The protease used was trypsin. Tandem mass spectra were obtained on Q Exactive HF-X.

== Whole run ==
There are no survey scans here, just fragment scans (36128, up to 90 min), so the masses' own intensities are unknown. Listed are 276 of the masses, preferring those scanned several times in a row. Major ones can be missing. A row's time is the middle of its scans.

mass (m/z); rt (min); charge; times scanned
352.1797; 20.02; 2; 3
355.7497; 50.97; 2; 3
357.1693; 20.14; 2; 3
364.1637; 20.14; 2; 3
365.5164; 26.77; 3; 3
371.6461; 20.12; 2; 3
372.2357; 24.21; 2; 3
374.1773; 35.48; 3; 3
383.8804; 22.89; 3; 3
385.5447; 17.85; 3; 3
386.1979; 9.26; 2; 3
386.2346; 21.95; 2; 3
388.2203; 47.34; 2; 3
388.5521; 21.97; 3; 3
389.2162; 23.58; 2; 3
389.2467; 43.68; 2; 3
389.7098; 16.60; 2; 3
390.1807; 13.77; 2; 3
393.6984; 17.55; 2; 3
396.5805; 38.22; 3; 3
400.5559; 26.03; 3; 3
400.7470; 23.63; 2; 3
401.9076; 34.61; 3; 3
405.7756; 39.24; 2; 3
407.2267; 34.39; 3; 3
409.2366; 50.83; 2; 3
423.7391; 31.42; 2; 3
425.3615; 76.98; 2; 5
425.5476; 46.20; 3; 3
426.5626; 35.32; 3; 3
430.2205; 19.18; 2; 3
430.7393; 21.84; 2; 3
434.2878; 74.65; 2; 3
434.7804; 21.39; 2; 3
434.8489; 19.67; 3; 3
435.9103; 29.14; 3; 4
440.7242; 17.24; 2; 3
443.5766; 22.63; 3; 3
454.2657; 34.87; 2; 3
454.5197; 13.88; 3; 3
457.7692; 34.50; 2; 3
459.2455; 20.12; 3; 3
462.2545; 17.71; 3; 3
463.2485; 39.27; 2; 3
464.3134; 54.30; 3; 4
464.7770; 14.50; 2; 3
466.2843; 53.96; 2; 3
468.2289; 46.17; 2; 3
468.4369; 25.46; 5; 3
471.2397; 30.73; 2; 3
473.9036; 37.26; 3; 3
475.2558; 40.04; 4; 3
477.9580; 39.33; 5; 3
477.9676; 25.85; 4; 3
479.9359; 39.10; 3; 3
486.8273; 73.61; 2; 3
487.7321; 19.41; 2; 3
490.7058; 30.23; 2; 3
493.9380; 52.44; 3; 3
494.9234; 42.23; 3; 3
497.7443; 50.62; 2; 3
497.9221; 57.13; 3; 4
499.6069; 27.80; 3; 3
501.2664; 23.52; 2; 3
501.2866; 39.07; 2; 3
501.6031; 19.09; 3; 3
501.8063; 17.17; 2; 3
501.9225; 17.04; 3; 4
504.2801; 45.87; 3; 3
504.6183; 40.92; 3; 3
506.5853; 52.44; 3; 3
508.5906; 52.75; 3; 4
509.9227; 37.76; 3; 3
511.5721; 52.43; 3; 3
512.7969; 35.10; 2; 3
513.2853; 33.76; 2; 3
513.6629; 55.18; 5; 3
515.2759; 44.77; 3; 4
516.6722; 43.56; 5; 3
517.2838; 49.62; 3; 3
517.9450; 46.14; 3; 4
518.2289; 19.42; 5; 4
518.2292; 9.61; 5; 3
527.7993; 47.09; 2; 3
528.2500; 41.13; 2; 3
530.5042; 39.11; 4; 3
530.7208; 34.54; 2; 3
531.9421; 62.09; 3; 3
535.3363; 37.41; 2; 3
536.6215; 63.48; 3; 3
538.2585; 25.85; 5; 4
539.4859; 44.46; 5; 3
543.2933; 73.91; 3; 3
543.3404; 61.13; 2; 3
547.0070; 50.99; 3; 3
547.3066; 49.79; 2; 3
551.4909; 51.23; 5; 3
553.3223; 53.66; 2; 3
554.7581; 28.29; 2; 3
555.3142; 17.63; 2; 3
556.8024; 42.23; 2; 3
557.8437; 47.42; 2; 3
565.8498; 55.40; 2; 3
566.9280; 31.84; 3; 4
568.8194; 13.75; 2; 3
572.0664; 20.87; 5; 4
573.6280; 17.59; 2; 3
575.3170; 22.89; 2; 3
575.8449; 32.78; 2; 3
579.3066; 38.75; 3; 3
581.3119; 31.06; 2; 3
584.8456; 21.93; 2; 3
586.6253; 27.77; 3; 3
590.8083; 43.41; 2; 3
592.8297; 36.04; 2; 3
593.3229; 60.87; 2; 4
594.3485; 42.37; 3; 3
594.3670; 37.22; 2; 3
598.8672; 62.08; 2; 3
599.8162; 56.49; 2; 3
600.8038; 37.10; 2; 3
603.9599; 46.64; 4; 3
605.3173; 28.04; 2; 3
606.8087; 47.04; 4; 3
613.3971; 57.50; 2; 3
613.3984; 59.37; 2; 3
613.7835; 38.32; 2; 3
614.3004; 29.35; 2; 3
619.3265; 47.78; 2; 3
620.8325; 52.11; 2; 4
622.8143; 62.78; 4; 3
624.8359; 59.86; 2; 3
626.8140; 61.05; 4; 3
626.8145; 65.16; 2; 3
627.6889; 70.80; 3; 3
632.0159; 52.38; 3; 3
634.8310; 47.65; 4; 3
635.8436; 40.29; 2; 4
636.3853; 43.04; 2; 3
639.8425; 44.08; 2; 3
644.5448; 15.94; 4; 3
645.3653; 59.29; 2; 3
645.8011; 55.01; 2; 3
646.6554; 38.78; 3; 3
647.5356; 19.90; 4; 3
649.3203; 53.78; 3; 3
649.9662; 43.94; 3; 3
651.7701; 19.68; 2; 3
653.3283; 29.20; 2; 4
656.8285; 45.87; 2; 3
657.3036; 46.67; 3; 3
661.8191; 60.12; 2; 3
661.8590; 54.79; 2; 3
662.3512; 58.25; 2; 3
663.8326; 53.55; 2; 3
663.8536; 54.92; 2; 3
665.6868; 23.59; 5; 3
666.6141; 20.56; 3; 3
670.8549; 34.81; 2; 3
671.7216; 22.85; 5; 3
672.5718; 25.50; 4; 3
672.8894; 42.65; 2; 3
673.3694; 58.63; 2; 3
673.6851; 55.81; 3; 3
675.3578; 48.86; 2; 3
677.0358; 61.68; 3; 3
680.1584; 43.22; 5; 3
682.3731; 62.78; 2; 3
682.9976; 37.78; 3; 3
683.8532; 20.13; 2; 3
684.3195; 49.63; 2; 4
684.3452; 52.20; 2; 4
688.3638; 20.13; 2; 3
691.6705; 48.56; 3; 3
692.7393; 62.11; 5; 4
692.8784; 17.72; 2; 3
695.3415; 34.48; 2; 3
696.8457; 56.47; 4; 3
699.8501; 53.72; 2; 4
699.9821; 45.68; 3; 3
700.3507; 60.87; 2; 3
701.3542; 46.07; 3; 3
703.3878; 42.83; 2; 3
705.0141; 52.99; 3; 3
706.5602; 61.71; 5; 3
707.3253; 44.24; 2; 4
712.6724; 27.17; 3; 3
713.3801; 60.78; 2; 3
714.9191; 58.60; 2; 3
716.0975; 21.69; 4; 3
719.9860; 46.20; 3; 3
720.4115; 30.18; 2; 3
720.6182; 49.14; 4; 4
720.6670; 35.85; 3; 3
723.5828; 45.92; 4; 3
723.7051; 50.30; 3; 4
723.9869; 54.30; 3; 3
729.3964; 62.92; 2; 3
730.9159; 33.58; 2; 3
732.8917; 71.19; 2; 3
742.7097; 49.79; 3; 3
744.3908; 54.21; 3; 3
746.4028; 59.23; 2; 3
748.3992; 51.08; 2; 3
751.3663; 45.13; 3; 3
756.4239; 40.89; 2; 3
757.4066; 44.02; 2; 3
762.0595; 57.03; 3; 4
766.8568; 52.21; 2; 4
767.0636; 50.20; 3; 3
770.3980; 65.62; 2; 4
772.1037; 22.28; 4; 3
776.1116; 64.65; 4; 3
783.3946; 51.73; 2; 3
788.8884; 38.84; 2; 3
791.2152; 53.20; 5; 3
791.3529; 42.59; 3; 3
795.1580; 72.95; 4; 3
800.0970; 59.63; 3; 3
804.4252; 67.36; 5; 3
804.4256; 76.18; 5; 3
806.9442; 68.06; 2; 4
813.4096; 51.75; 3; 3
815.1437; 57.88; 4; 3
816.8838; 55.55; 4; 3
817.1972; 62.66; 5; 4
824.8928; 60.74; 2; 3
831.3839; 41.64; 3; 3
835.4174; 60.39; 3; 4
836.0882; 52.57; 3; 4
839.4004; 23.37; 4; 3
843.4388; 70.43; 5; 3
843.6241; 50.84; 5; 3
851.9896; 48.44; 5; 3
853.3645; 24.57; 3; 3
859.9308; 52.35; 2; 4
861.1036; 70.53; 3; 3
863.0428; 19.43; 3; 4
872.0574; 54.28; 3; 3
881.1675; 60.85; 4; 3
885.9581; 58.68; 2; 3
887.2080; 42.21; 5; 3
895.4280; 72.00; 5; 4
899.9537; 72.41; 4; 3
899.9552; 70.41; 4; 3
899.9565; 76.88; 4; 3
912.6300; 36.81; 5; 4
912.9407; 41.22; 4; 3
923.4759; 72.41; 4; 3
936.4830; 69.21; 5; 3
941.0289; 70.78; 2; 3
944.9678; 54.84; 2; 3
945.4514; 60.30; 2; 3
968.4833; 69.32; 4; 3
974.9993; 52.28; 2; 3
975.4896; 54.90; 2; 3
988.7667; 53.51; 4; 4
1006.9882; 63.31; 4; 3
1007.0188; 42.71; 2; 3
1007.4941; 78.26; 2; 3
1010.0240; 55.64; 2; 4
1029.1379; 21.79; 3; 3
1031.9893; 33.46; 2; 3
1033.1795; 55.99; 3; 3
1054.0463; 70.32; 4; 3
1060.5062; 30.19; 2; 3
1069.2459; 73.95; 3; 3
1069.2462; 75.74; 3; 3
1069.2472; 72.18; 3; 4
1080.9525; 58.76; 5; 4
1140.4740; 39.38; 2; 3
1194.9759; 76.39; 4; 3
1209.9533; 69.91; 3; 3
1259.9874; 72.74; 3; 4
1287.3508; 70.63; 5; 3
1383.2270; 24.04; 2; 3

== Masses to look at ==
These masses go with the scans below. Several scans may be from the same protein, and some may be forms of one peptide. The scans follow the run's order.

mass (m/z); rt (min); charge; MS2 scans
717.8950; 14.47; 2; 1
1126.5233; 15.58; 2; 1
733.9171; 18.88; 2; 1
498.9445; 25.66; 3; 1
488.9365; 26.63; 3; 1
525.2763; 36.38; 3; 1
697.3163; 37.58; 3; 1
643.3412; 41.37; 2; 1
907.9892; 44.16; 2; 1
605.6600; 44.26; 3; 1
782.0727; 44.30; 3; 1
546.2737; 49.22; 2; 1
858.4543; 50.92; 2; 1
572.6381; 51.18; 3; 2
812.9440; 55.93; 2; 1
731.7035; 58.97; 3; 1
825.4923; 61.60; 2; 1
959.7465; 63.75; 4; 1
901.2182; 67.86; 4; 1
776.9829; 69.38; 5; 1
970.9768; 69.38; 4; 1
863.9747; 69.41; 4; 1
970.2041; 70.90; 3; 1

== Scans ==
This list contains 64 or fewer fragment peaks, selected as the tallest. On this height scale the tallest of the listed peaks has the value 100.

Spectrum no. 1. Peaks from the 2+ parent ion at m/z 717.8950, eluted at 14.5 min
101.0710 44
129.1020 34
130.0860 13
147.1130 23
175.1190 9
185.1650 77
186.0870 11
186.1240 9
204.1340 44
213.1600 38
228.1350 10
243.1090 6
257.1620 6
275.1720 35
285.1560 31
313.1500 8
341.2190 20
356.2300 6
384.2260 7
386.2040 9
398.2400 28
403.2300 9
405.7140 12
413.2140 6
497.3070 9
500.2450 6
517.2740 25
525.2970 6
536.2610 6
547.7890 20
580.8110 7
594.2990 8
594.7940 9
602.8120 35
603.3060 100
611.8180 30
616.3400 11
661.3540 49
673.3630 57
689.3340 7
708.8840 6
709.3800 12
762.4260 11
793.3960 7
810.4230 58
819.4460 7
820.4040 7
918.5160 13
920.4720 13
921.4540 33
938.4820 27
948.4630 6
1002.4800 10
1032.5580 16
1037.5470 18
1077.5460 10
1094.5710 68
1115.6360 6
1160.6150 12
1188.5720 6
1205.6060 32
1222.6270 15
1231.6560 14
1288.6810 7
Fragment annotation:
147.1130: y1 +K
204.1340: y2 +G
275.1720: y3 +A
403.2300: y4 +Q
517.2740: y5 +N
616.3400: y6 +V
673.3630: y7 +G
810.4230: y8 +H
405.7140: y8(2+)
938.4820: y9 +Q
1037.5470: y10 +V
1094.5710: y11 +G
547.7890: y11(2+)
1222.6270: y12 +Q
611.8180: y12(2+)
661.3540: y13(2+) +V
213.1600: b2 +IV
341.2190: b3 +Q
398.2400: b4 +G
497.3070: b5 +V
762.4260: b7 +QH
819.4460: b8 +G
918.5160: b9 +V
1032.5580: b10 +N
1160.6150: b11 +Q
580.8110: b11(2+)
1231.6560: b12 +A
1288.6810: b13 +G
129.1020: y1-H2O
130.0860: y1-NH3
186.1240: y2-H2O
257.1620: y3-H2O
386.2040: y4-NH3
500.2450: y5-NH3
793.3960: y8-NH3
921.4540: y9-NH3
1077.5460: y11-NH3
1205.6060: y12-NH3
603.3060: y12-NH3(2+)
185.1650: a2
708.8840: prec-H2O(2+)
709.3800: prec-NH3(2+)
186.0870: int. QG
228.1350: int. VQ
243.1090: int. NQ
285.1560: int. VQG
384.2260: int. VQGV
413.2140: int. QGVQ
101.0710: imm Q
Sequence: IVQGVQHGVNQAGK (very strong, 99%)

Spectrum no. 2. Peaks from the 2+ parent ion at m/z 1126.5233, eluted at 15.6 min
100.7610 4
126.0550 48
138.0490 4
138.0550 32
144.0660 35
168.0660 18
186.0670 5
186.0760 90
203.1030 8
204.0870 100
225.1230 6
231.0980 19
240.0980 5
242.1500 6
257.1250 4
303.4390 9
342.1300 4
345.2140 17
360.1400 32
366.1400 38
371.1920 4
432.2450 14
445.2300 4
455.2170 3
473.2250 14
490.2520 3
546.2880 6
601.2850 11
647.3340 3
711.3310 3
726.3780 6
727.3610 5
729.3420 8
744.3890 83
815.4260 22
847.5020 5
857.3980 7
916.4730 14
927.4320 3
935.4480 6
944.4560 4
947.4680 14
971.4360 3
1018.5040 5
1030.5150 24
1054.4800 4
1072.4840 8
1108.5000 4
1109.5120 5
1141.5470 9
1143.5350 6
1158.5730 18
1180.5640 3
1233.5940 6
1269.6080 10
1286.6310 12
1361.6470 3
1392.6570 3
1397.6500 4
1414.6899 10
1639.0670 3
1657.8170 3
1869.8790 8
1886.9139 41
Fragment annotation:
345.2140: y3 +PTK
432.2450: y4 +S
546.2880: y5 +N
647.3340: y6 +T
744.3890: y7 +P
815.4260: y8 +A
916.4730: y9 +T
1030.5150: y10 +N
1158.5730: y11 +Q
1286.6310: y12 +Q
1414.6899: y13 +Q
231.0980: b2 +TE
360.1400: b3 +E
473.2250: b4 +L
601.2850: b5 +Q
729.3420: b6 +Q
857.3980: b7 +Q
971.4360: b8 +N
1072.4840: b9 +T
1143.5350: b10 +A
726.3780: y7-H2O
727.3610: y7-NH3
1141.5470: y11-NH3
1269.6080: y12-NH3
342.1300: b3-H2O
455.2170: b4-H2O
711.3310: b6-H2O
1054.4800: b9-H2O
203.1030: a2
445.2300: a4
138.0550: HexNAc fragment
144.0660: HexNAc fragment
168.0660: HexNAc-2H2O
186.0760: HexNAc-H2O
204.0870: HexNAc
366.1400: HexHexNAc
1886.9139: Y0
242.1500: int. LQ
257.1250: int. QQ
371.1920: int. ELQ
Sequence: TEELQQQNTAPTNSPTK + O-linked sugar of composition HexNAc1Hex1 (+365.132 Da) (site open) (strong, 90%)

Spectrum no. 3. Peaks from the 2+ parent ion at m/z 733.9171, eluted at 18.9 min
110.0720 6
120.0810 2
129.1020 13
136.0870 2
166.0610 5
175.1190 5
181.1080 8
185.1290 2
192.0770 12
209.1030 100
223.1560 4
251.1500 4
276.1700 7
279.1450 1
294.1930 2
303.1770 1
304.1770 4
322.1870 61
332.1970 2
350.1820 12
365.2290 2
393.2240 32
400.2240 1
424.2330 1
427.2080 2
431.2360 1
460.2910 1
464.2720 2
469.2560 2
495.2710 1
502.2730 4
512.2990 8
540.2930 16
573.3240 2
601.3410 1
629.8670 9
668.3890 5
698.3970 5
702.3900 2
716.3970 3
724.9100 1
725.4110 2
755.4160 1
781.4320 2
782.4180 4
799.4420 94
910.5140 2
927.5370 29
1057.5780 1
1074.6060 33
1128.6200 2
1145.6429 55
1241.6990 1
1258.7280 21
Fragment annotation:
175.1190: y1 +R
303.1770: y2 +Q
431.2360: y3 +Q
502.2730: y4 +A
601.3410: y5 +V
702.3900: y6 +T
799.4420: y7 +P
400.2240: y7(2+)
927.5370: y8 +K
464.2720: y8(2+)
1074.6060: y9 +F
1145.6429: y10 +A
573.3240: y10(2+)
1258.7280: y11 +I
629.8670: y11(2+)
698.3970: y12(2+) +H
209.1030: b2 +AH
322.1870: b3 +I
393.2240: b4 +A
540.2930: b5 +F
668.3890: b6 +K
781.4320: y7-H2O
782.4180: y7-NH3
910.5140: y8-NH3
1057.5780: y9-NH3
1128.6200: y10-NH3
1241.6990: y11-NH3
304.1770: b3-H2O
181.1080: a2
294.1930: a3
365.2290: a4
512.2990: a5
724.9100: prec-H2O(2+)
185.1290: int. IA
223.1560: int. HI-CO
251.1500: int. HI
276.1700: int. FK
332.1970: int. IAF
460.2910: int. IAFK
469.2560: int. HIAF
110.0720: imm H
120.0810: imm F
725.4110: prec-H2O(2+)+i
Sequence: AHIAFKPTVAQQR (very strong, 99%)

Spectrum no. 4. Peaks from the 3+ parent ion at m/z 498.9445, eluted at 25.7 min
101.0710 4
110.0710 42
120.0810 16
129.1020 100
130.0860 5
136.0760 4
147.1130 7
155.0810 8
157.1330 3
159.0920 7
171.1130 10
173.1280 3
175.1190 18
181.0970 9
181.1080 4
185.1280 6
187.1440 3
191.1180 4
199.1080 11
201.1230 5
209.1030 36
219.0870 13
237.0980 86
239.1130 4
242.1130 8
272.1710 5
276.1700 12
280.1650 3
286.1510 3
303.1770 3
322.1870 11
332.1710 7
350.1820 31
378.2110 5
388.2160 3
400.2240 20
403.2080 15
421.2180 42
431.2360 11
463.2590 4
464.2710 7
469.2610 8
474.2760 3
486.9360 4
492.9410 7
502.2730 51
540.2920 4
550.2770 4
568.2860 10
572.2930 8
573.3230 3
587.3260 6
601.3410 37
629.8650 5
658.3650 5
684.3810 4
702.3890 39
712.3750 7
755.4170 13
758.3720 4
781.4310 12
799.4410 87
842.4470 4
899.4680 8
Compared with scan 3, this peptide measures about 27.99 Da heavier. The peaks in common include scan 3's y4, y5, y6, y7, y7(2+), y8(2+), y10(2+) and y11(2+). Moved by the same mass: scan 3's b2 to 237.0980, b3 to 350.1820, b4 to 421.2180, b5 to 568.2860.
Fragment annotation:
175.1190: y1 +R
303.1770: y2 +Q
431.2360: y3 +Q
502.2730: y4 +A
601.3410: y5 +V
702.3890: y6 +T
799.4410: y7 +P
400.2240: y7(2+)
464.2710: y8(2+) +K
573.3230: y10(2+) +AF
629.8650: y11(2+) +I
237.0980: b2 +(fo)-AH
350.1820: b3 +I
421.2180: b4 +A
568.2860: b5 +F
286.1510: y2-NH3
684.3810: y6-H2O
781.4310: y7-H2O
219.0870: b2-H2O
332.1710: b3-H2O
403.2080: b4-H2O
550.2770: b5-H2O
388.2160: b7-H2O(2+)
209.1030: a2
322.1870: a3
540.2920: a5
492.9410: prec-H2O(3+)
157.1330: int. IA-CO
171.1130: int. VA
173.1280: int. TV-CO
181.0970: int. PT-H2O
185.1280: int. IA
199.1080: int. PT
201.1230: int. TV
276.1700: int. FK
101.0710: imm Q
110.0710: imm H
120.0810: imm F
Sequence: (fo)-AHIAFKPTVAQQR (strong, 90%)

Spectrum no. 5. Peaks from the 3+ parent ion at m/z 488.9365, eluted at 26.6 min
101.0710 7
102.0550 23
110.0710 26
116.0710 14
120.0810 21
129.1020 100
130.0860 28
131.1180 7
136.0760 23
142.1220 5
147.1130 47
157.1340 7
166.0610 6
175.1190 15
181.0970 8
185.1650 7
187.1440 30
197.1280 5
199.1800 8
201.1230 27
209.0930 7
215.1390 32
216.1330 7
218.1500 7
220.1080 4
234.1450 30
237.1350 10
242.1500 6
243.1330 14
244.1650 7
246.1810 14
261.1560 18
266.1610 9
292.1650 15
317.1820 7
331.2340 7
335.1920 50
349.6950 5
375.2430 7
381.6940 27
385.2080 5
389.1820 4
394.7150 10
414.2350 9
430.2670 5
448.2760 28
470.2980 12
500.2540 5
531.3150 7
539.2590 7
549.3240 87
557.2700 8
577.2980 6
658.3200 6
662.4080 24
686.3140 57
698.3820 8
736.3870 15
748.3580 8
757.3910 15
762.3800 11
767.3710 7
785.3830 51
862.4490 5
Fragment annotation:
147.1130: y1 +K
234.1450: y2 +S
335.1920: y3 +T
448.2760: y4 +L
549.3240: y5 +T
662.4080: y6 +I
129.1020: y1-H2O
130.0860: y1-NH3
216.1330: y2-H2O
317.1820: y3-H2O
430.2670: y4-H2O
531.3150: y5-H2O
266.1610: y5-H2O(2+)
209.0930: b2-H2O
500.2540: b4-H2O
557.2700: b5-H2O
686.3140: b6-H2O
785.3830: b7-H2O
102.0550: a1
187.1440: int. IT-CO
197.1280: int. IT-H2O
215.1390: int. IT
292.1650: int. YK
414.2350: int. KGEV
136.0760: imm Y
Sequence: EPYKGEVITLTSK (very strong, 99%)

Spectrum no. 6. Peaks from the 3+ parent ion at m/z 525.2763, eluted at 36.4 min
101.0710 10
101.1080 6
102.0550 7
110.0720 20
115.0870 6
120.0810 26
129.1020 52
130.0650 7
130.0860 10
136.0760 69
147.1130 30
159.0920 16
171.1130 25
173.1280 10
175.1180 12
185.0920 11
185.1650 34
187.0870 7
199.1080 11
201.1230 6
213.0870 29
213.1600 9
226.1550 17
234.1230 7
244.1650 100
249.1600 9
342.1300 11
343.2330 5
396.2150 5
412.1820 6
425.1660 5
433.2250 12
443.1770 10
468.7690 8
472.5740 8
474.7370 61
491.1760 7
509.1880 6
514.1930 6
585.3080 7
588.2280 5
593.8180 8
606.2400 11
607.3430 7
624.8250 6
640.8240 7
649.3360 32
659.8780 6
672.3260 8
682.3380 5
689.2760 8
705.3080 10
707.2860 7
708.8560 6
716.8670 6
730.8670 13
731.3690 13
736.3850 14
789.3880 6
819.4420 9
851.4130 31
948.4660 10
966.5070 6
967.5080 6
Fragment annotation:
147.1130: y1 +K
819.4420: y8
966.5070: y9 +F
213.1600: b2 +VI
129.1020: y1-H2O
130.0860: y1-NH3
201.1230: y4-NH3(2+)
731.3690: y7-NH3
672.3260: y12-NH3(2+)
736.3850: b6-H2O
185.1650: a2
101.0710: imm Q
101.1080: imm K
102.0550: imm E
110.0720: imm H
120.0810: imm F
967.5080: y9+i
Sequence: VIQEHFAQMAASLK at M+1 (moderate, 65%)

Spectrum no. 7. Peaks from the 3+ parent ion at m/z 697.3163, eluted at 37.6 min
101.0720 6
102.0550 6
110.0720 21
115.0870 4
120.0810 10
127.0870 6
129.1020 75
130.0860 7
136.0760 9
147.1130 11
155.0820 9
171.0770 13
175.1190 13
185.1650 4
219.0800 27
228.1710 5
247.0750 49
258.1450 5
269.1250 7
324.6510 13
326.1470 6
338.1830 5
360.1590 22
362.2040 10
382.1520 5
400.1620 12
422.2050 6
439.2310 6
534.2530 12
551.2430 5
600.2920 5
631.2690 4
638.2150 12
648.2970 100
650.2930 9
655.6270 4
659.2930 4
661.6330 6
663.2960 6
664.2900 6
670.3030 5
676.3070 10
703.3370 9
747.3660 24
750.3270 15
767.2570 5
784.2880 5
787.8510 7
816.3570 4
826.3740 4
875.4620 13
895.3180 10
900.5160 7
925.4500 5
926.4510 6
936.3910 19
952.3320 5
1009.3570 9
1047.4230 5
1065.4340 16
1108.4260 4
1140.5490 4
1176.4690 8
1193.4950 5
Fragment annotation:
147.1130: y1 +K
362.2040: y3 +SQ
534.2530: y5 +GD
663.2960: y6 +E
750.3270: y7 +S
936.3910: y9 +GE
1065.4340: y10 +E
1193.4950: y11 +Q
787.8510: y15(2+)
816.3570: y16(2+) +G
247.0750: b2 +DM
360.1590: b3 +I
129.1020: y1-H2O
130.0860: y1-NH3
258.1450: y2-NH3
1047.4230: y10-H2O
1176.4690: y11-NH3
219.0800: a2
269.1250: int. PGN
326.1470: int. GPGN
101.0720: imm Q
102.0550: imm E
Sequence: DMIVGPGNLQEGESEGDSQK (very strong, 99%)

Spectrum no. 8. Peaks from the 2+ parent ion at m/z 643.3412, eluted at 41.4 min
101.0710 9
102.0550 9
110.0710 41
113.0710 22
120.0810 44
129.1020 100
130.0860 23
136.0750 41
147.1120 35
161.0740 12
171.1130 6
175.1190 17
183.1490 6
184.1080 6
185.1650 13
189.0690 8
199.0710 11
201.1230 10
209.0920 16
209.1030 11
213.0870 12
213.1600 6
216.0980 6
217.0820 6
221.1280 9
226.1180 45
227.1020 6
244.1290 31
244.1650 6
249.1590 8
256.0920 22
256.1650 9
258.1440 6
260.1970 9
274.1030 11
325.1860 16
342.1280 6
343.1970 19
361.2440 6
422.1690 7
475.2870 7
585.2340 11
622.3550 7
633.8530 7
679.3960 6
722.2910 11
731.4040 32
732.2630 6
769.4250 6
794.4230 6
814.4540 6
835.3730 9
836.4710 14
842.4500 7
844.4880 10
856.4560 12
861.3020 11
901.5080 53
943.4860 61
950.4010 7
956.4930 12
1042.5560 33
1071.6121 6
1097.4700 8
Fragment annotation:
147.1120: y1 +K
260.1970: y2 +L
361.2440: y3 +T
475.2870: y4 +N
622.3550: y5 +F
769.4250: y6 +F
856.4560: y7 +S
943.4860: y8 +S
1042.5560: y9 +V
244.1290: b2 +DK
343.1970: b3 +V
129.1020: y1-H2O
130.0860: y1-NH3
226.1180: b2-H2O
227.1020: b2-NH3
325.1860: b3-H2O
120.0810: imm F
Sequence: DKVSSFFNTLK (very strong, 99%)

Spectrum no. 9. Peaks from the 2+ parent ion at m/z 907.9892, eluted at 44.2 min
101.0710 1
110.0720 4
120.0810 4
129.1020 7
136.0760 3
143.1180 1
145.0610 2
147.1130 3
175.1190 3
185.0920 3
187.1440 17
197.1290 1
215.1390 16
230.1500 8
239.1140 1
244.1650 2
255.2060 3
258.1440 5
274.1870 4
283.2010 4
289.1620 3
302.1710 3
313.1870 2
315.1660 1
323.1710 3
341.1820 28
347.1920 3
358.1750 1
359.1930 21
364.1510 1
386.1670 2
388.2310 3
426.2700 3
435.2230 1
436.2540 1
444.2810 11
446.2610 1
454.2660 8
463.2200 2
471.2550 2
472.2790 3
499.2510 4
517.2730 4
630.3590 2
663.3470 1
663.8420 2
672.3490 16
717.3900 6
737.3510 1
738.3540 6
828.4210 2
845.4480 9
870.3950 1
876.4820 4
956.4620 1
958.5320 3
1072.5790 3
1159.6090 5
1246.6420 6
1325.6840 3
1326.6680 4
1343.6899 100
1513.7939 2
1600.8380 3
Fragment annotation:
175.1190: y1 +R
289.1620: y2 +N
388.2310: y3 +V
517.2730: y4 +E
630.3590: y5 +L
717.3900: y6 +S
845.4480: y7 +Q
958.5320: y8 +I
1072.5790: y9 +N
1159.6090: y10 +S
1246.6420: y11 +S
1343.6899: y12 +P
672.3490: y12(2+)
1513.7939: y14 +GI
1600.8380: y15 +S
215.1390: b2 +TI
302.1710: b3 +S
359.1930: b4 +G
472.2790: b5 +I
828.4210: y7-NH3
471.2550: y8-NH3(2+)
1325.6840: y12-H2O
1326.6680: y12-NH3
663.3470: y12-H2O(2+)
663.8420: y12-NH3(2+)
197.1290: b2-H2O
341.1820: b4-H2O
454.2660: b5-H2O
187.1440: a2
444.2810: a5
145.0610: int. SG
185.0920: int. PS
258.1440: int. ISG
315.1660: int. SNI
386.1670: int. PSSN
499.2510: int. PSSNI
101.0710: imm Q
Sequence: TISGIPSSNIQSLEVNR (very strong, 99%)

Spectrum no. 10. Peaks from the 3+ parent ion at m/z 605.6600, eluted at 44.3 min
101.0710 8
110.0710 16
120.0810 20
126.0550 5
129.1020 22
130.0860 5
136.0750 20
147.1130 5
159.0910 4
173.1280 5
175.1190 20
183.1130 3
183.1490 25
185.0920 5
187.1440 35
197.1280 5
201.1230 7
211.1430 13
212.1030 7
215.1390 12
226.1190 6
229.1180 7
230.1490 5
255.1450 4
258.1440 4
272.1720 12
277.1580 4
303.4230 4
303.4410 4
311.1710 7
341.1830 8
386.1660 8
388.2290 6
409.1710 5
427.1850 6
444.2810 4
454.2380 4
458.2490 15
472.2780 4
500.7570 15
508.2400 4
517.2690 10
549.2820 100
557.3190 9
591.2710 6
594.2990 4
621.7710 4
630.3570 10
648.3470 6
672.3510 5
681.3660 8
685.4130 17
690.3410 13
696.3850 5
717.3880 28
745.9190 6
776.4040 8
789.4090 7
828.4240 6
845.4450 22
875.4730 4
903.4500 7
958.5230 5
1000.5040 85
The same neutral mass as scan 9, at another charge and at about the same time. Shared peaks include scan 9's y1, y3, y4, y5, y6, y7, y8 and y12(2+).
Fragment annotation:
175.1190: y1 +R
388.2290: y3 +VN
517.2690: y4 +E
630.3570: y5 +L
717.3880: y6 +S
845.4450: y7 +Q
958.5230: y8 +I
672.3510: y12(2+)
215.1390: b2 +TI
472.2780: b5 +SGI
828.4240: y7-NH3
197.1280: b2-H2O
341.1830: b4-H2O
187.1440: a2
444.2810: a5
258.1440: int. ISG
386.1660: int. PSSN
101.0710: imm Q
Sequence: TISGIPSSNIQSLEVNR (very strong, 99%)

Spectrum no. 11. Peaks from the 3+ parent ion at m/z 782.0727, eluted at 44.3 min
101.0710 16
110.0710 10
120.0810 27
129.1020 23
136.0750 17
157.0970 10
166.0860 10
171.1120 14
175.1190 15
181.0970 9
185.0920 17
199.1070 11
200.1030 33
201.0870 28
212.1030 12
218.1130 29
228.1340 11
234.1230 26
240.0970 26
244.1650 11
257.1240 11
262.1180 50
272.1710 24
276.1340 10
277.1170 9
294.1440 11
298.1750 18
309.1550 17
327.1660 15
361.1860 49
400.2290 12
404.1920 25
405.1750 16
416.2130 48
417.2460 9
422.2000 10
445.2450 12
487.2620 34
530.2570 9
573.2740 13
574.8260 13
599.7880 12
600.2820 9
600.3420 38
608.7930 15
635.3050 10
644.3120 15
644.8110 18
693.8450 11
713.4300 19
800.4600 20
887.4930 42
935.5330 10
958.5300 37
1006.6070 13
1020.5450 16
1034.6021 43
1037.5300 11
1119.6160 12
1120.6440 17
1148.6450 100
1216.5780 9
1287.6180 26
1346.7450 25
Fragment annotation:
175.1190: y1 +R
272.1710: y2 +P
400.2290: y3 +Q
487.2620: y4 +S
600.3420: y5 +L
713.4300: y6 +L
800.4600: y7 +S
887.4930: y8 +S
958.5300: y9 +A
573.2740: b11(2+)
1216.5780: b12 +A
608.7930: b12(2+)
1287.6180: b13 +A
644.3120: b13(2+)
693.8450: b14(2+) +V
599.7880: b12-H2O(2+)
600.2820: b12-NH3(2+)
635.3050: b13-H2O(2+)
244.1650: a3
101.0710: imm Q
644.8110: b13(2+)+i
Sequence: ATVDVSERGTEAAVASSLLSQPR (very strong, 98%)

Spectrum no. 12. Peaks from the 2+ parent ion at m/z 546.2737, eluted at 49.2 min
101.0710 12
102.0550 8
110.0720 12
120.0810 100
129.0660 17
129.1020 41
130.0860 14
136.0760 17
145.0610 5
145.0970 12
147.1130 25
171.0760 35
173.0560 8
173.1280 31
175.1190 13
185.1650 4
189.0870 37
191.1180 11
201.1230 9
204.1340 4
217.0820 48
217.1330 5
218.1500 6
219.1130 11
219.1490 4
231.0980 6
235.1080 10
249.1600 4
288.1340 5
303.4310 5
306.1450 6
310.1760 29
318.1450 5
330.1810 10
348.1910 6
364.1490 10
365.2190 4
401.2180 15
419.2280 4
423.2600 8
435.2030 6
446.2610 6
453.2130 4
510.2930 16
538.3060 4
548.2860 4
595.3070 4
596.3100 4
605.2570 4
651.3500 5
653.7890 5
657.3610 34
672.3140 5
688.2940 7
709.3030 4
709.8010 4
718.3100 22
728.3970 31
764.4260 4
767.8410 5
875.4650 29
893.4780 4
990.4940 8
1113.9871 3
Fragment annotation:
147.1130: y1 +K
310.1760: y2 +Y
423.2600: y3 +L
510.2930: y4 +S
657.3610: y5 +F
728.3970: y6 +A
875.4650: y7 +F
990.4940: y8 +D
217.0820: b2 +TD
364.1490: b3 +F
129.1020: y1-H2O
130.0860: y1-NH3
189.0870: a2
173.1280: int. SL-CO
191.1180: int. FA-CO
201.1230: int. SL
219.1130: int. FA
235.1080: int. FS
288.1340: int. AFS-H2O
306.1450: int. AFS
330.1810: int. FSL-H2O
348.1910: int. FSL
419.2280: int. AFSL
453.2130: int. FAFS
120.0810: imm F
136.0760: imm Y
Sequence: TDFAFSLYK (very strong, 99%)

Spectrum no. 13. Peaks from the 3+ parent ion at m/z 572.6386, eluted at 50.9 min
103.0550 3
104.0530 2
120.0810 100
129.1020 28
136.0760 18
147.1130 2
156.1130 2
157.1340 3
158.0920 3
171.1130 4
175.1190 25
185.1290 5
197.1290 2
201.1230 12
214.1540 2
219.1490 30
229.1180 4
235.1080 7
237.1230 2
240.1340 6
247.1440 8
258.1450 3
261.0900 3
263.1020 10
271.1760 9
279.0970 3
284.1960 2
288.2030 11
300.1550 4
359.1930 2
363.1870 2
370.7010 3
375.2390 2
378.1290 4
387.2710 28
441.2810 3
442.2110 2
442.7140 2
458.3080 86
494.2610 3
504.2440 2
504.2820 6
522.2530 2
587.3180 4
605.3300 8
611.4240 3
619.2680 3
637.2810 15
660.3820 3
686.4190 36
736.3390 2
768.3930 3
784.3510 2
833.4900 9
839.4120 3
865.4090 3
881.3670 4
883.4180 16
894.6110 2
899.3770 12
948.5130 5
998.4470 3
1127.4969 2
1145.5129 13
Fragment annotation:
175.1190: y1 +R
288.2030: y2 +L
387.2710: y3 +V
458.3080: y4 +A
686.4190: y6 +DI
833.4900: y7 +F
948.5130: y8 +D
247.1440: b2 +FV
375.2390: b3 +K
504.2820: b4 +E
605.3300: b5 +T
768.3930: b6 +Y
883.4180: b7 +D
442.2110: b7(2+)
1145.5129: b9 +FD
158.0920: y1-NH3
271.1760: y2-NH3
441.2810: y4-NH3
587.3180: b5-H2O
865.4090: b7-H2O
1127.4969: b9-H2O
219.1490: a2
157.1340: int. IA-CO
171.1130: int. AV
185.1290: int. IA
201.1230: int. DI-CO
229.1180: int. DI
235.1080: int. DF-CO
240.1340: int. KE-H2O
258.1450: int. KE
263.1020: int. DF
279.0970: int. YD
284.1960: int. IAV
300.1550: int. DIA
359.1930: int. KET
378.1290: int. DFD
522.2530: int. KETY
120.0810: imm F
136.0760: imm Y
442.7140: b7(2+)+i
Sequence: FVKETYDFDIAVLR (very strong, 99%)

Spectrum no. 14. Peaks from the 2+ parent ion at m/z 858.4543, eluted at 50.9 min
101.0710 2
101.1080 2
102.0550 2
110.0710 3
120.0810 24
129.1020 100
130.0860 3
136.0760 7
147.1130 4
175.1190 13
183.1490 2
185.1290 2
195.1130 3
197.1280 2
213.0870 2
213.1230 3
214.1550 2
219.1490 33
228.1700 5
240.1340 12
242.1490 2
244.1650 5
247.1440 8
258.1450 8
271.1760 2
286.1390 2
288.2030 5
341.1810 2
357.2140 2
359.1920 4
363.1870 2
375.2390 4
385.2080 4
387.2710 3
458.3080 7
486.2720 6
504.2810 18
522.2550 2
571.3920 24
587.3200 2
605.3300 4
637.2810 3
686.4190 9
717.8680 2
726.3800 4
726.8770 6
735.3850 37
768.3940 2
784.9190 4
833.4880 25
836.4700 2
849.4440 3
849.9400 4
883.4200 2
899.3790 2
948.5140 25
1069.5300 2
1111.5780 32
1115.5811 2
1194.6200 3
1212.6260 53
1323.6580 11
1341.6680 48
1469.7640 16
The same neutral mass as scan 13, at another charge and at about the same time. The peaks in common include that scan's b7, y1, y2, y3, y4, y6, y7 and y8.
Fragment annotation:
175.1190: y1 +R
288.2030: y2 +L
387.2710: y3 +V
458.3080: y4 +A
571.3920: y5 +I
686.4190: y6 +D
833.4880: y7 +F
948.5140: y8 +D
1111.5780: y9 +Y
1212.6260: y10 +T
1341.6680: y11 +E
1469.7640: y12 +K
735.3850: y12(2+)
784.9190: y13(2+) +V
247.1440: b2 +FV
375.2390: b3 +K
504.2810: b4 +E
605.3300: b5 +T
768.3940: b6 +Y
883.4200: b7 +D
271.1760: y2-NH3
1194.6200: y10-H2O
1323.6580: y11-H2O
726.3800: y12-H2O(2+)
726.8770: y12-NH3(2+)
486.2720: b4-H2O
587.3200: b5-H2O
219.1490: a2
849.4440: prec-H2O(2+)
849.9400: prec-NH3(2+)
185.1290: int. IA
228.1700: int. VK
240.1340: int. KE-H2O
258.1450: int. KE
341.1810: int. KET-H2O
357.2140: int. VKE
359.1920: int. KET
522.2550: int. KETY
101.1080: imm K
102.0550: imm E
120.0810: imm F
136.0760: imm Y
Sequence: FVKETYDFDIAVLR (very strong, 99%)

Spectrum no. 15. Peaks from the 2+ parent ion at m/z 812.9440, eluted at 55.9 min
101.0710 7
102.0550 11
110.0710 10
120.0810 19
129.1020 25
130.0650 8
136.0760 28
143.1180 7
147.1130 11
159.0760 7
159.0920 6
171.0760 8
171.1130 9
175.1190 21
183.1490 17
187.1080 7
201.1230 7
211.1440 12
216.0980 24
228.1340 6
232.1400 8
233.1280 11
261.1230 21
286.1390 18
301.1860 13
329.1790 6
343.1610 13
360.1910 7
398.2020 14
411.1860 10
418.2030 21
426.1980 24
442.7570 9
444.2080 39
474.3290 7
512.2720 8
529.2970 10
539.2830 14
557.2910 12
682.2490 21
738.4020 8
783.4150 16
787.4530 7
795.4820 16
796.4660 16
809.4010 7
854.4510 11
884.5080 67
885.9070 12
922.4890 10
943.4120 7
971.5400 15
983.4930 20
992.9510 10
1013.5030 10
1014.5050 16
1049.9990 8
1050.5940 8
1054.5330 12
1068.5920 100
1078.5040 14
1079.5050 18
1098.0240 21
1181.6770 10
Fragment annotation:
147.1130: y1 +K
474.3290: y4 +TLL
787.4530: y7 +PTD
884.5080: y8 +P
442.7570: y8(2+)
971.5400: y9 +S
1068.5920: y10 +P
1181.6770: y11 +L
159.0760: b2 +TG
216.0980: b3 +G
329.1790: b4 +L
444.2080: b5 +D
557.2910: b6 +L
129.1020: y1-H2O
426.1980: b5-H2O
539.2830: b6-H2O
301.1860: a4
529.2970: a6
228.1340: int. GGL
286.1390: int. GLD
343.1610: int. GGLD
411.1860: int. PPTD
Sequence: TGGLDLPSPPTDTLLK (very strong, 99%)

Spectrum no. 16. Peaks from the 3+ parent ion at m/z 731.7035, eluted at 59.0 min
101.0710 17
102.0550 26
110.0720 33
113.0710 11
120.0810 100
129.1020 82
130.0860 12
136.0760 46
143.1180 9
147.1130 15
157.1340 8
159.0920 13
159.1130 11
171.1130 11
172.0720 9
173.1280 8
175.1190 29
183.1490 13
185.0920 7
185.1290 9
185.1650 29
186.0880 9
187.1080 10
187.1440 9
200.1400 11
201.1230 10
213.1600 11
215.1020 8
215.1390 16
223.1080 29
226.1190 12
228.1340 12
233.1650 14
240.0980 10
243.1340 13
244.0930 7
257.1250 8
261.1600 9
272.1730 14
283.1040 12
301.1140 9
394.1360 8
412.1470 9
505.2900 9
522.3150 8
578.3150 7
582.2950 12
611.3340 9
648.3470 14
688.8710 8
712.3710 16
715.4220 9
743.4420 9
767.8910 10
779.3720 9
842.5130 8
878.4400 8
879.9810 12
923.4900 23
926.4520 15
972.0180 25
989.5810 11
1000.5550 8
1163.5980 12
Fragment annotation:
175.1190: y1 +R
1163.5980: y10
582.2950: y10(2+)
215.1390: b2 +TL
187.1440: a2
102.0550: imm E
Sequence: TLGDSSAGEIVLSTRN(deam)VSETR (weak, 45%)

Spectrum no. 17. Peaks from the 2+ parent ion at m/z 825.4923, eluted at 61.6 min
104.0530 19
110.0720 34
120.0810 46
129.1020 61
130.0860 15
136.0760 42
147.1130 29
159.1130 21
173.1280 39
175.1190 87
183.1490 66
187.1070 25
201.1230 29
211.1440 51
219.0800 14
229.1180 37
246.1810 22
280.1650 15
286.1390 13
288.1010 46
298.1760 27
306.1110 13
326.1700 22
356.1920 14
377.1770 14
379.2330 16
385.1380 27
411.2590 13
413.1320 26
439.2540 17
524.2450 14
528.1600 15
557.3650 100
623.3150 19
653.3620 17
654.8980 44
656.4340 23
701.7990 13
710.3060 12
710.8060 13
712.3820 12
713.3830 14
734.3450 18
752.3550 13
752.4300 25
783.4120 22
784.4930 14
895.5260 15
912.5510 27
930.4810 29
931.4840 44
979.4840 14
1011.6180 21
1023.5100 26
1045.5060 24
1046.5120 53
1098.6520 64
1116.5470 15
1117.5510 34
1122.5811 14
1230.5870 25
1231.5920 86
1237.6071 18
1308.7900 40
Fragment annotation:
147.1130: y1 +K
246.1810: y2 +V
557.3650: y5 +PTI
656.4340: y6 +V
784.4930: y7 +Q
912.5510: y8 +Q
1011.6180: y9 +V
1098.6520: y10 +S
1308.7900: y12 +PL
654.8980: y12(2+)
229.1180: b2 +ID
439.2540: b4 +IP
129.1020: y1-H2O
130.0860: y1-NH3
895.5260: y8-NH3
201.1230: a2
411.2590: a4
280.1650: int. PLS-H2O
298.1760: int. PLS
326.1700: int. DIP
356.1920: int. VQQ
653.3620: int. PLSVQQ
Sequence: IDIPLSVQQVPTIVK (very strong, 99%)

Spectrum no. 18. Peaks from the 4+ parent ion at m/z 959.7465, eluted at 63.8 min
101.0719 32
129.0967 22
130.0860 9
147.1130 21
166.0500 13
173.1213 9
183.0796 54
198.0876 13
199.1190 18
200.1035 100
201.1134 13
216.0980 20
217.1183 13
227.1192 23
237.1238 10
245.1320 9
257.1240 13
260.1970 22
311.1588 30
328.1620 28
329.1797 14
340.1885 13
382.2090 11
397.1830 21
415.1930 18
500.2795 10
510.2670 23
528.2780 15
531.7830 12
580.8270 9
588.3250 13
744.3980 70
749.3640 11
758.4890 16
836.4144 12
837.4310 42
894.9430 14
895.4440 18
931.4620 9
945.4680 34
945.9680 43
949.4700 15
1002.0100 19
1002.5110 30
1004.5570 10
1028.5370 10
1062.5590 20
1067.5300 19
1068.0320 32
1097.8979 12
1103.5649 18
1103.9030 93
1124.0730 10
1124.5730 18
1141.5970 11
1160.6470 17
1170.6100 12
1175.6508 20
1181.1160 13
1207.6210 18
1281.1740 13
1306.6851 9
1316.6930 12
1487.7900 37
Fragment annotation:
147.1130: y1 +K
260.1970: y2 +L
758.4890: y6
1004.5570: y8 +MD
1160.6470: y10 +GV
580.8270: y10(2+)
1487.7900: y13 +PTE
744.3980: y13(2+)
837.4310: y15(2+) +GE
894.9430: y16(2+) +D
945.4680: y17(2+) +T
1002.0100: y18(2+) +L
1067.5300: y19(2+) +M
1124.0730: y20(2+) +I
1103.5649: y30(3+)
200.1035: b2 +AQ
328.1620: b3 +Q
415.1930: b4 +S
528.2780: b5 +L
130.0860: y1-NH3
397.1830: b4-H2O
510.2670: b5-H2O
500.2795: a5
198.0876: int. QS-H2O
216.0980: int. QS
245.1320: int. IM
257.1240: int. QQ
329.1797: int. QSL
340.1885: int. LPE
101.0719: imm Q
895.4440: y16(2+)+i
945.9680: y17(2+)+i
1002.5110: y18(2+)+i
1068.0320: y19(2+)+i
1124.5730: y20(2+)+i
Sequence: AQQSLPELSNHASILIMLTDGEPTEGVMDRTQILK (strong, 90%)

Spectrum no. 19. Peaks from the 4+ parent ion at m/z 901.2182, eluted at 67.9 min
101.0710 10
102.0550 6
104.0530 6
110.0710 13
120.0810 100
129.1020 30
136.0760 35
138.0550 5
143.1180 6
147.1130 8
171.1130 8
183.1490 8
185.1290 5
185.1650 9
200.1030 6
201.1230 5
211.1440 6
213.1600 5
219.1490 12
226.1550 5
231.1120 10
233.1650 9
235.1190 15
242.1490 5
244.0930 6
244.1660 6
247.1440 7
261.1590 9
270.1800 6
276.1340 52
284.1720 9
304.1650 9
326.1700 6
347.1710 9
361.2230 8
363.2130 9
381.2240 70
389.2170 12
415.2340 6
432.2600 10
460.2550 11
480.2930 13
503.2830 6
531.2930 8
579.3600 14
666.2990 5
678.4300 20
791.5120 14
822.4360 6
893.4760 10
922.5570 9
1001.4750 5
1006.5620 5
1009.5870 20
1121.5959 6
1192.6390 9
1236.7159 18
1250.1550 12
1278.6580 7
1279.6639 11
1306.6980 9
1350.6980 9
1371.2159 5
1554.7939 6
Fragment annotation:
147.1130: y1 +K
284.1720: y2 +H
381.2240: y3 +P
480.2930: y4 +V
579.3600: y5 +V
678.4300: y6 +V
791.5120: y7 +L
922.5570: y8 +M
1009.5870: y9 +S
1236.7159: y12 +GGI
1192.6390: y21(2+)
1250.1550: y22(2+) +D
1306.6980: y23(2+) +L
1371.2159: y24(2+) +E
276.1340: b3 +GAF
389.2170: b4 +L
460.2550: b5 +A
531.2930: b6 +A
129.1020: y1-H2O
363.2130: y3-H2O
101.0710: a2
361.2230: a4
432.2600: a5
143.1180: int. GI-CO
171.1130: int. GI
185.1290: int. LA
185.1650: int. VL-CO
201.1230: int. IS
213.1600: int. VL
233.1650: int. FL-CO
235.1190: int. PH
244.0930: int. DQ
261.1590: int. FL
102.0550: imm E
104.0530: imm M
110.0710: imm H
120.0810: imm F
136.0760: imm Y
Sequence: GAFLAASDQELDC(cam)DVLRLEYVGGISMLVVVPHK (very strong, 99%)

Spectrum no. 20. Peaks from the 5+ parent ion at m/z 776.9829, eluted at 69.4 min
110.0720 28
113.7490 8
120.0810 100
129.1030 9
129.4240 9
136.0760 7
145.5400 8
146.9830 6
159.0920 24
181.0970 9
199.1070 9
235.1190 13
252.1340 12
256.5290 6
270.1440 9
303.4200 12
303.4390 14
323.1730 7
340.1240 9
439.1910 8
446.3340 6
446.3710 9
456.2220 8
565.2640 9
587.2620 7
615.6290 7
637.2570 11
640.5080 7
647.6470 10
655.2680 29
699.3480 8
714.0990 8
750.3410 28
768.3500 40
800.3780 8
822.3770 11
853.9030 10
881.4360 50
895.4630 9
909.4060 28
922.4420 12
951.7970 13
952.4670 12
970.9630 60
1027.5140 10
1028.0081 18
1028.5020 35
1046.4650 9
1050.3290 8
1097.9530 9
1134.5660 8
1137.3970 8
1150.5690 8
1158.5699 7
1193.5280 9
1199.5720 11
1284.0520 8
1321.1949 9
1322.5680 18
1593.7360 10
Fragment annotation:
565.2640: y5
822.3770: y7 +AW
909.4060: y8 +S
1046.4650: y9 +H
1193.5280: y10 +F
1322.5680: y11 +E
1593.7360: y14 +SAI
853.9030: y15(2+) +L
922.4420: y16(2+) +H
647.6470: y17(3+) +P
1027.5140: y18(2+) +L
1199.5720: y21(2+) +MNV
951.7970: y25(3+)
340.1240: b3 +DSH
439.1910: b4 +V
655.2680: b6 +DT
768.3500: b7 +I
881.4360: b8 +L
1028.5020: b9 +F
970.9630: b17(2+)
637.2570: b6-H2O
750.3410: b7-H2O
181.0970: int. PT-H2O
199.1070: int. PT
235.1190: int. PH
252.1340: int. PTA-H2O
270.1440: int. PTA
456.2220: int. PTAW
587.2620: int. PTAWM
110.0720: imm H
120.0810: imm F
159.0920: imm W
1028.0081: y18(2+)+i
Sequence: DSHVDTILFPTAWMNVLPHLSAIEFHSAWAMGMR (very strong, 99%)

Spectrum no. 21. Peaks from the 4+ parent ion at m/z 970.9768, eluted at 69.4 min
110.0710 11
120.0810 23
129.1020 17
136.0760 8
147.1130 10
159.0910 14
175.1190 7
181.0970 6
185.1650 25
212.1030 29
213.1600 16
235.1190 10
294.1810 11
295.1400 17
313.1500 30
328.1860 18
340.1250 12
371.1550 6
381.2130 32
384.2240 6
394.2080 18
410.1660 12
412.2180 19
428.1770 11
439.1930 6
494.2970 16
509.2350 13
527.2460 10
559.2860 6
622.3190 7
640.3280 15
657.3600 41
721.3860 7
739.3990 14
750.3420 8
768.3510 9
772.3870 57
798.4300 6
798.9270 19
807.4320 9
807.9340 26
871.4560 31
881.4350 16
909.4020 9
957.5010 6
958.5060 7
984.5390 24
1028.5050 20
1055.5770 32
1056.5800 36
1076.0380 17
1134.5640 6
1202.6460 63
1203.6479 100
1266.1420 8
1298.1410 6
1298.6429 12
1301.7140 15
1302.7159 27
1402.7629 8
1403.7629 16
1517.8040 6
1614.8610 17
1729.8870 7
Same neutral mass as scan 20, at another charge and at about the same time. The peaks in common include that scan's b3, b4, b7, b8, b9 and y8.
Fragment annotation:
175.1190: y1 +R
909.4020: y8
340.1250: b3 +DSH
439.1930: b4 +V
768.3510: b7 +DTI
881.4350: b8 +L
1028.5050: b9 +F
750.3420: b7-H2O
110.0710: imm H
120.0810: imm F
159.0910: imm W
Sequence: DSHVDTILFPTAWMNVLPHLSAIEFHSAWAMGMR (weak, 60%)

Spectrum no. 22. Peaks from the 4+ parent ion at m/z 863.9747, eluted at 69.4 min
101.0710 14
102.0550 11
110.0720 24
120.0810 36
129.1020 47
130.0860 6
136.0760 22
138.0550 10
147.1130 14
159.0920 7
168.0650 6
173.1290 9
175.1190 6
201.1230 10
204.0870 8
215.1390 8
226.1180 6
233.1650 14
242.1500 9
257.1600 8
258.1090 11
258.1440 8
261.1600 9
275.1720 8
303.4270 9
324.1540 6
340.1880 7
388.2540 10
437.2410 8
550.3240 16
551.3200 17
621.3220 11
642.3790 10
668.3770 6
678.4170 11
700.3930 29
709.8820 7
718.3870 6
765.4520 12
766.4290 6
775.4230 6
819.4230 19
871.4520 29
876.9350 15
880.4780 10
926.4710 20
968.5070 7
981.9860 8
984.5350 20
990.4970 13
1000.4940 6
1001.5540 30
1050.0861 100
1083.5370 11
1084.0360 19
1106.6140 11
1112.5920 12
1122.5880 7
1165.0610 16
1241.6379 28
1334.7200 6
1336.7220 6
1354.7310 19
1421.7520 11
Fragment annotation:
147.1130: y1 +K
275.1720: y2 +Q
388.2540: y3 +L
551.3200: y4 +Y
765.4520: y6 +TL
880.4780: y7 +D
1421.7520: y12
775.4230: y13(2+) +K
1001.5540: y17(2+)
1050.0861: y18(2+) +P
700.3930: y18(3+)
1106.6140: y19(2+) +L
642.3790: b6
871.4520: b8 +ND
984.5350: b9 +L
1112.5920: b10 +Q
1241.6379: b11 +E
621.3220: b11(2+)
1354.7310: b12 +L
129.1020: y1-H2O
130.0860: y1-NH3
257.1600: y2-H2O
258.1440: y2-NH3
766.4290: y13-H2O(2+)
1336.7220: b12-H2O
173.1290: int. LS-CO
201.1230: int. LS
215.1390: int. TL
242.1500: int. LQ
258.1090: int. QE
324.1540: int. PPE
340.1880: int. ELP
437.2410: int. ELPP
550.3240: int. PPELL
678.4170: int. PPELLK
101.0710: imm Q
102.0550: imm E
136.0760: imm Y
Sequence: KLSLAENDLQELPPELLKGLEELDTLYLQK (very strong, 99%)

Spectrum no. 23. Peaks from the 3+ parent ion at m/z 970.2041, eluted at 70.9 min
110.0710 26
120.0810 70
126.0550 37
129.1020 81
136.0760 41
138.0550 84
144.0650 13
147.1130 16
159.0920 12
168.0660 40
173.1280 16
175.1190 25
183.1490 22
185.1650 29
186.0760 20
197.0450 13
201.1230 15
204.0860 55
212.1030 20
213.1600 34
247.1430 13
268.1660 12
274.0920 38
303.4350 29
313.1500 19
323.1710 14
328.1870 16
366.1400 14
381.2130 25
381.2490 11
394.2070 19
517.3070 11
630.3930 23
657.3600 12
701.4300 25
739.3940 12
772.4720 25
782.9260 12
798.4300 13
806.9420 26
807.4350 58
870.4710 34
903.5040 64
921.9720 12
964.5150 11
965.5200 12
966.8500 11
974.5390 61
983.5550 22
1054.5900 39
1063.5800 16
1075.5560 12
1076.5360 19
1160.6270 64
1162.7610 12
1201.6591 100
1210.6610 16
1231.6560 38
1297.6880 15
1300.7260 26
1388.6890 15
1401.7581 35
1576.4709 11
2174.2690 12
Fragment annotation:
175.1190: y1 +R
517.3070: y5
630.3930: y6 +L
701.4300: y7 +A
772.4720: y8 +A
903.5040: y9 +M
974.5390: y10 +A
1160.6270: y11 +W
1231.6560: y12 +A
1401.7581: y14 +GL
201.1230: b2 +IS
964.5150: b9
1063.5800: b10 +V
1210.6610: b11 +F
1297.6880: b12 +S
782.9260: b15(2+) +PLG
173.1280: a2
268.1660: int. PLG
381.2490: int. PLGL
110.0710: imm H
120.0810: imm F
159.0920: imm W
965.5200: b9+i
Sequence: ISLKHDGNVVFSPLGLAWAMAALTLGAR (very strong, 99%)
Likely co-fragmented peptide: VLDPNTVFALVNYISFK, charge 2, m/z 970.53; its peaks: y1 147.1130, b2 213.1600, b3 328.1870, y3 381.2130, y5 657.3600, b7 739.3940, y7 870.4710, y8 983.5550, y9 1054.5900, y10 1201.6591, y11 1300.7260

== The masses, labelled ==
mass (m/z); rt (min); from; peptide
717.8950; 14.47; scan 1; IVQGVQHGVNQAGK
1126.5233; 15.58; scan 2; TEELQQQNTAPTNSPTK with O-linked sugar of composition HexNAc1Hex1 (+365.132 Da); the site is not settled
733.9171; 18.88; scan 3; AHIAFKPTVAQQR
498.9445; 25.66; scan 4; (fo)-AHIAFKPTVAQQR
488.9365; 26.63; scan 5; EPYKGEVITLTSK
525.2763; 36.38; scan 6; VIQEHFAQMAASLK at M+1 (uncertain)
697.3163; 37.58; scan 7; DMIVGPGNLQEGESEGDSQK
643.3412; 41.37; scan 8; DKVSSFFNTLK
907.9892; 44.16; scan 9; TISGIPSSNIQSLEVNR
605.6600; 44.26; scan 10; TISGIPSSNIQSLEVNR
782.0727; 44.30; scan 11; ATVDVSERGTEAAVASSLLSQPR
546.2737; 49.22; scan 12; TDFAFSLYK
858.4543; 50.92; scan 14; FVKETYDFDIAVLR
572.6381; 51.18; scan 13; FVKETYDFDIAVLR
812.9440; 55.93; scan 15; TGGLDLPSPPTDTLLK
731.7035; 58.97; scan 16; TLGDSSAGEIVLSTRN(deam)VSETR (only a guess)
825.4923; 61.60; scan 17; IDIPLSVQQVPTIVK
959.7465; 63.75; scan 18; AQQSLPELSNHASILIMLTDGEPTEGVMDRTQILK
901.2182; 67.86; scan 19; GAFLAASDQELDC(cam)DVLRLEYVGGISMLVVVPHK
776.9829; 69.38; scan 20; DSHVDTILFPTAWMNVLPHLSAIEFHSAWAMGMR
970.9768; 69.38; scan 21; DSHVDTILFPTAWMNVLPHLSAIEFHSAWAMGMR (uncertain)
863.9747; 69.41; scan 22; KLSLAENDLQELPPELLKGLEELDTLYLQK
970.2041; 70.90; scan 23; ISLKHDGNVVFSPLGLAWAMAALTLGAR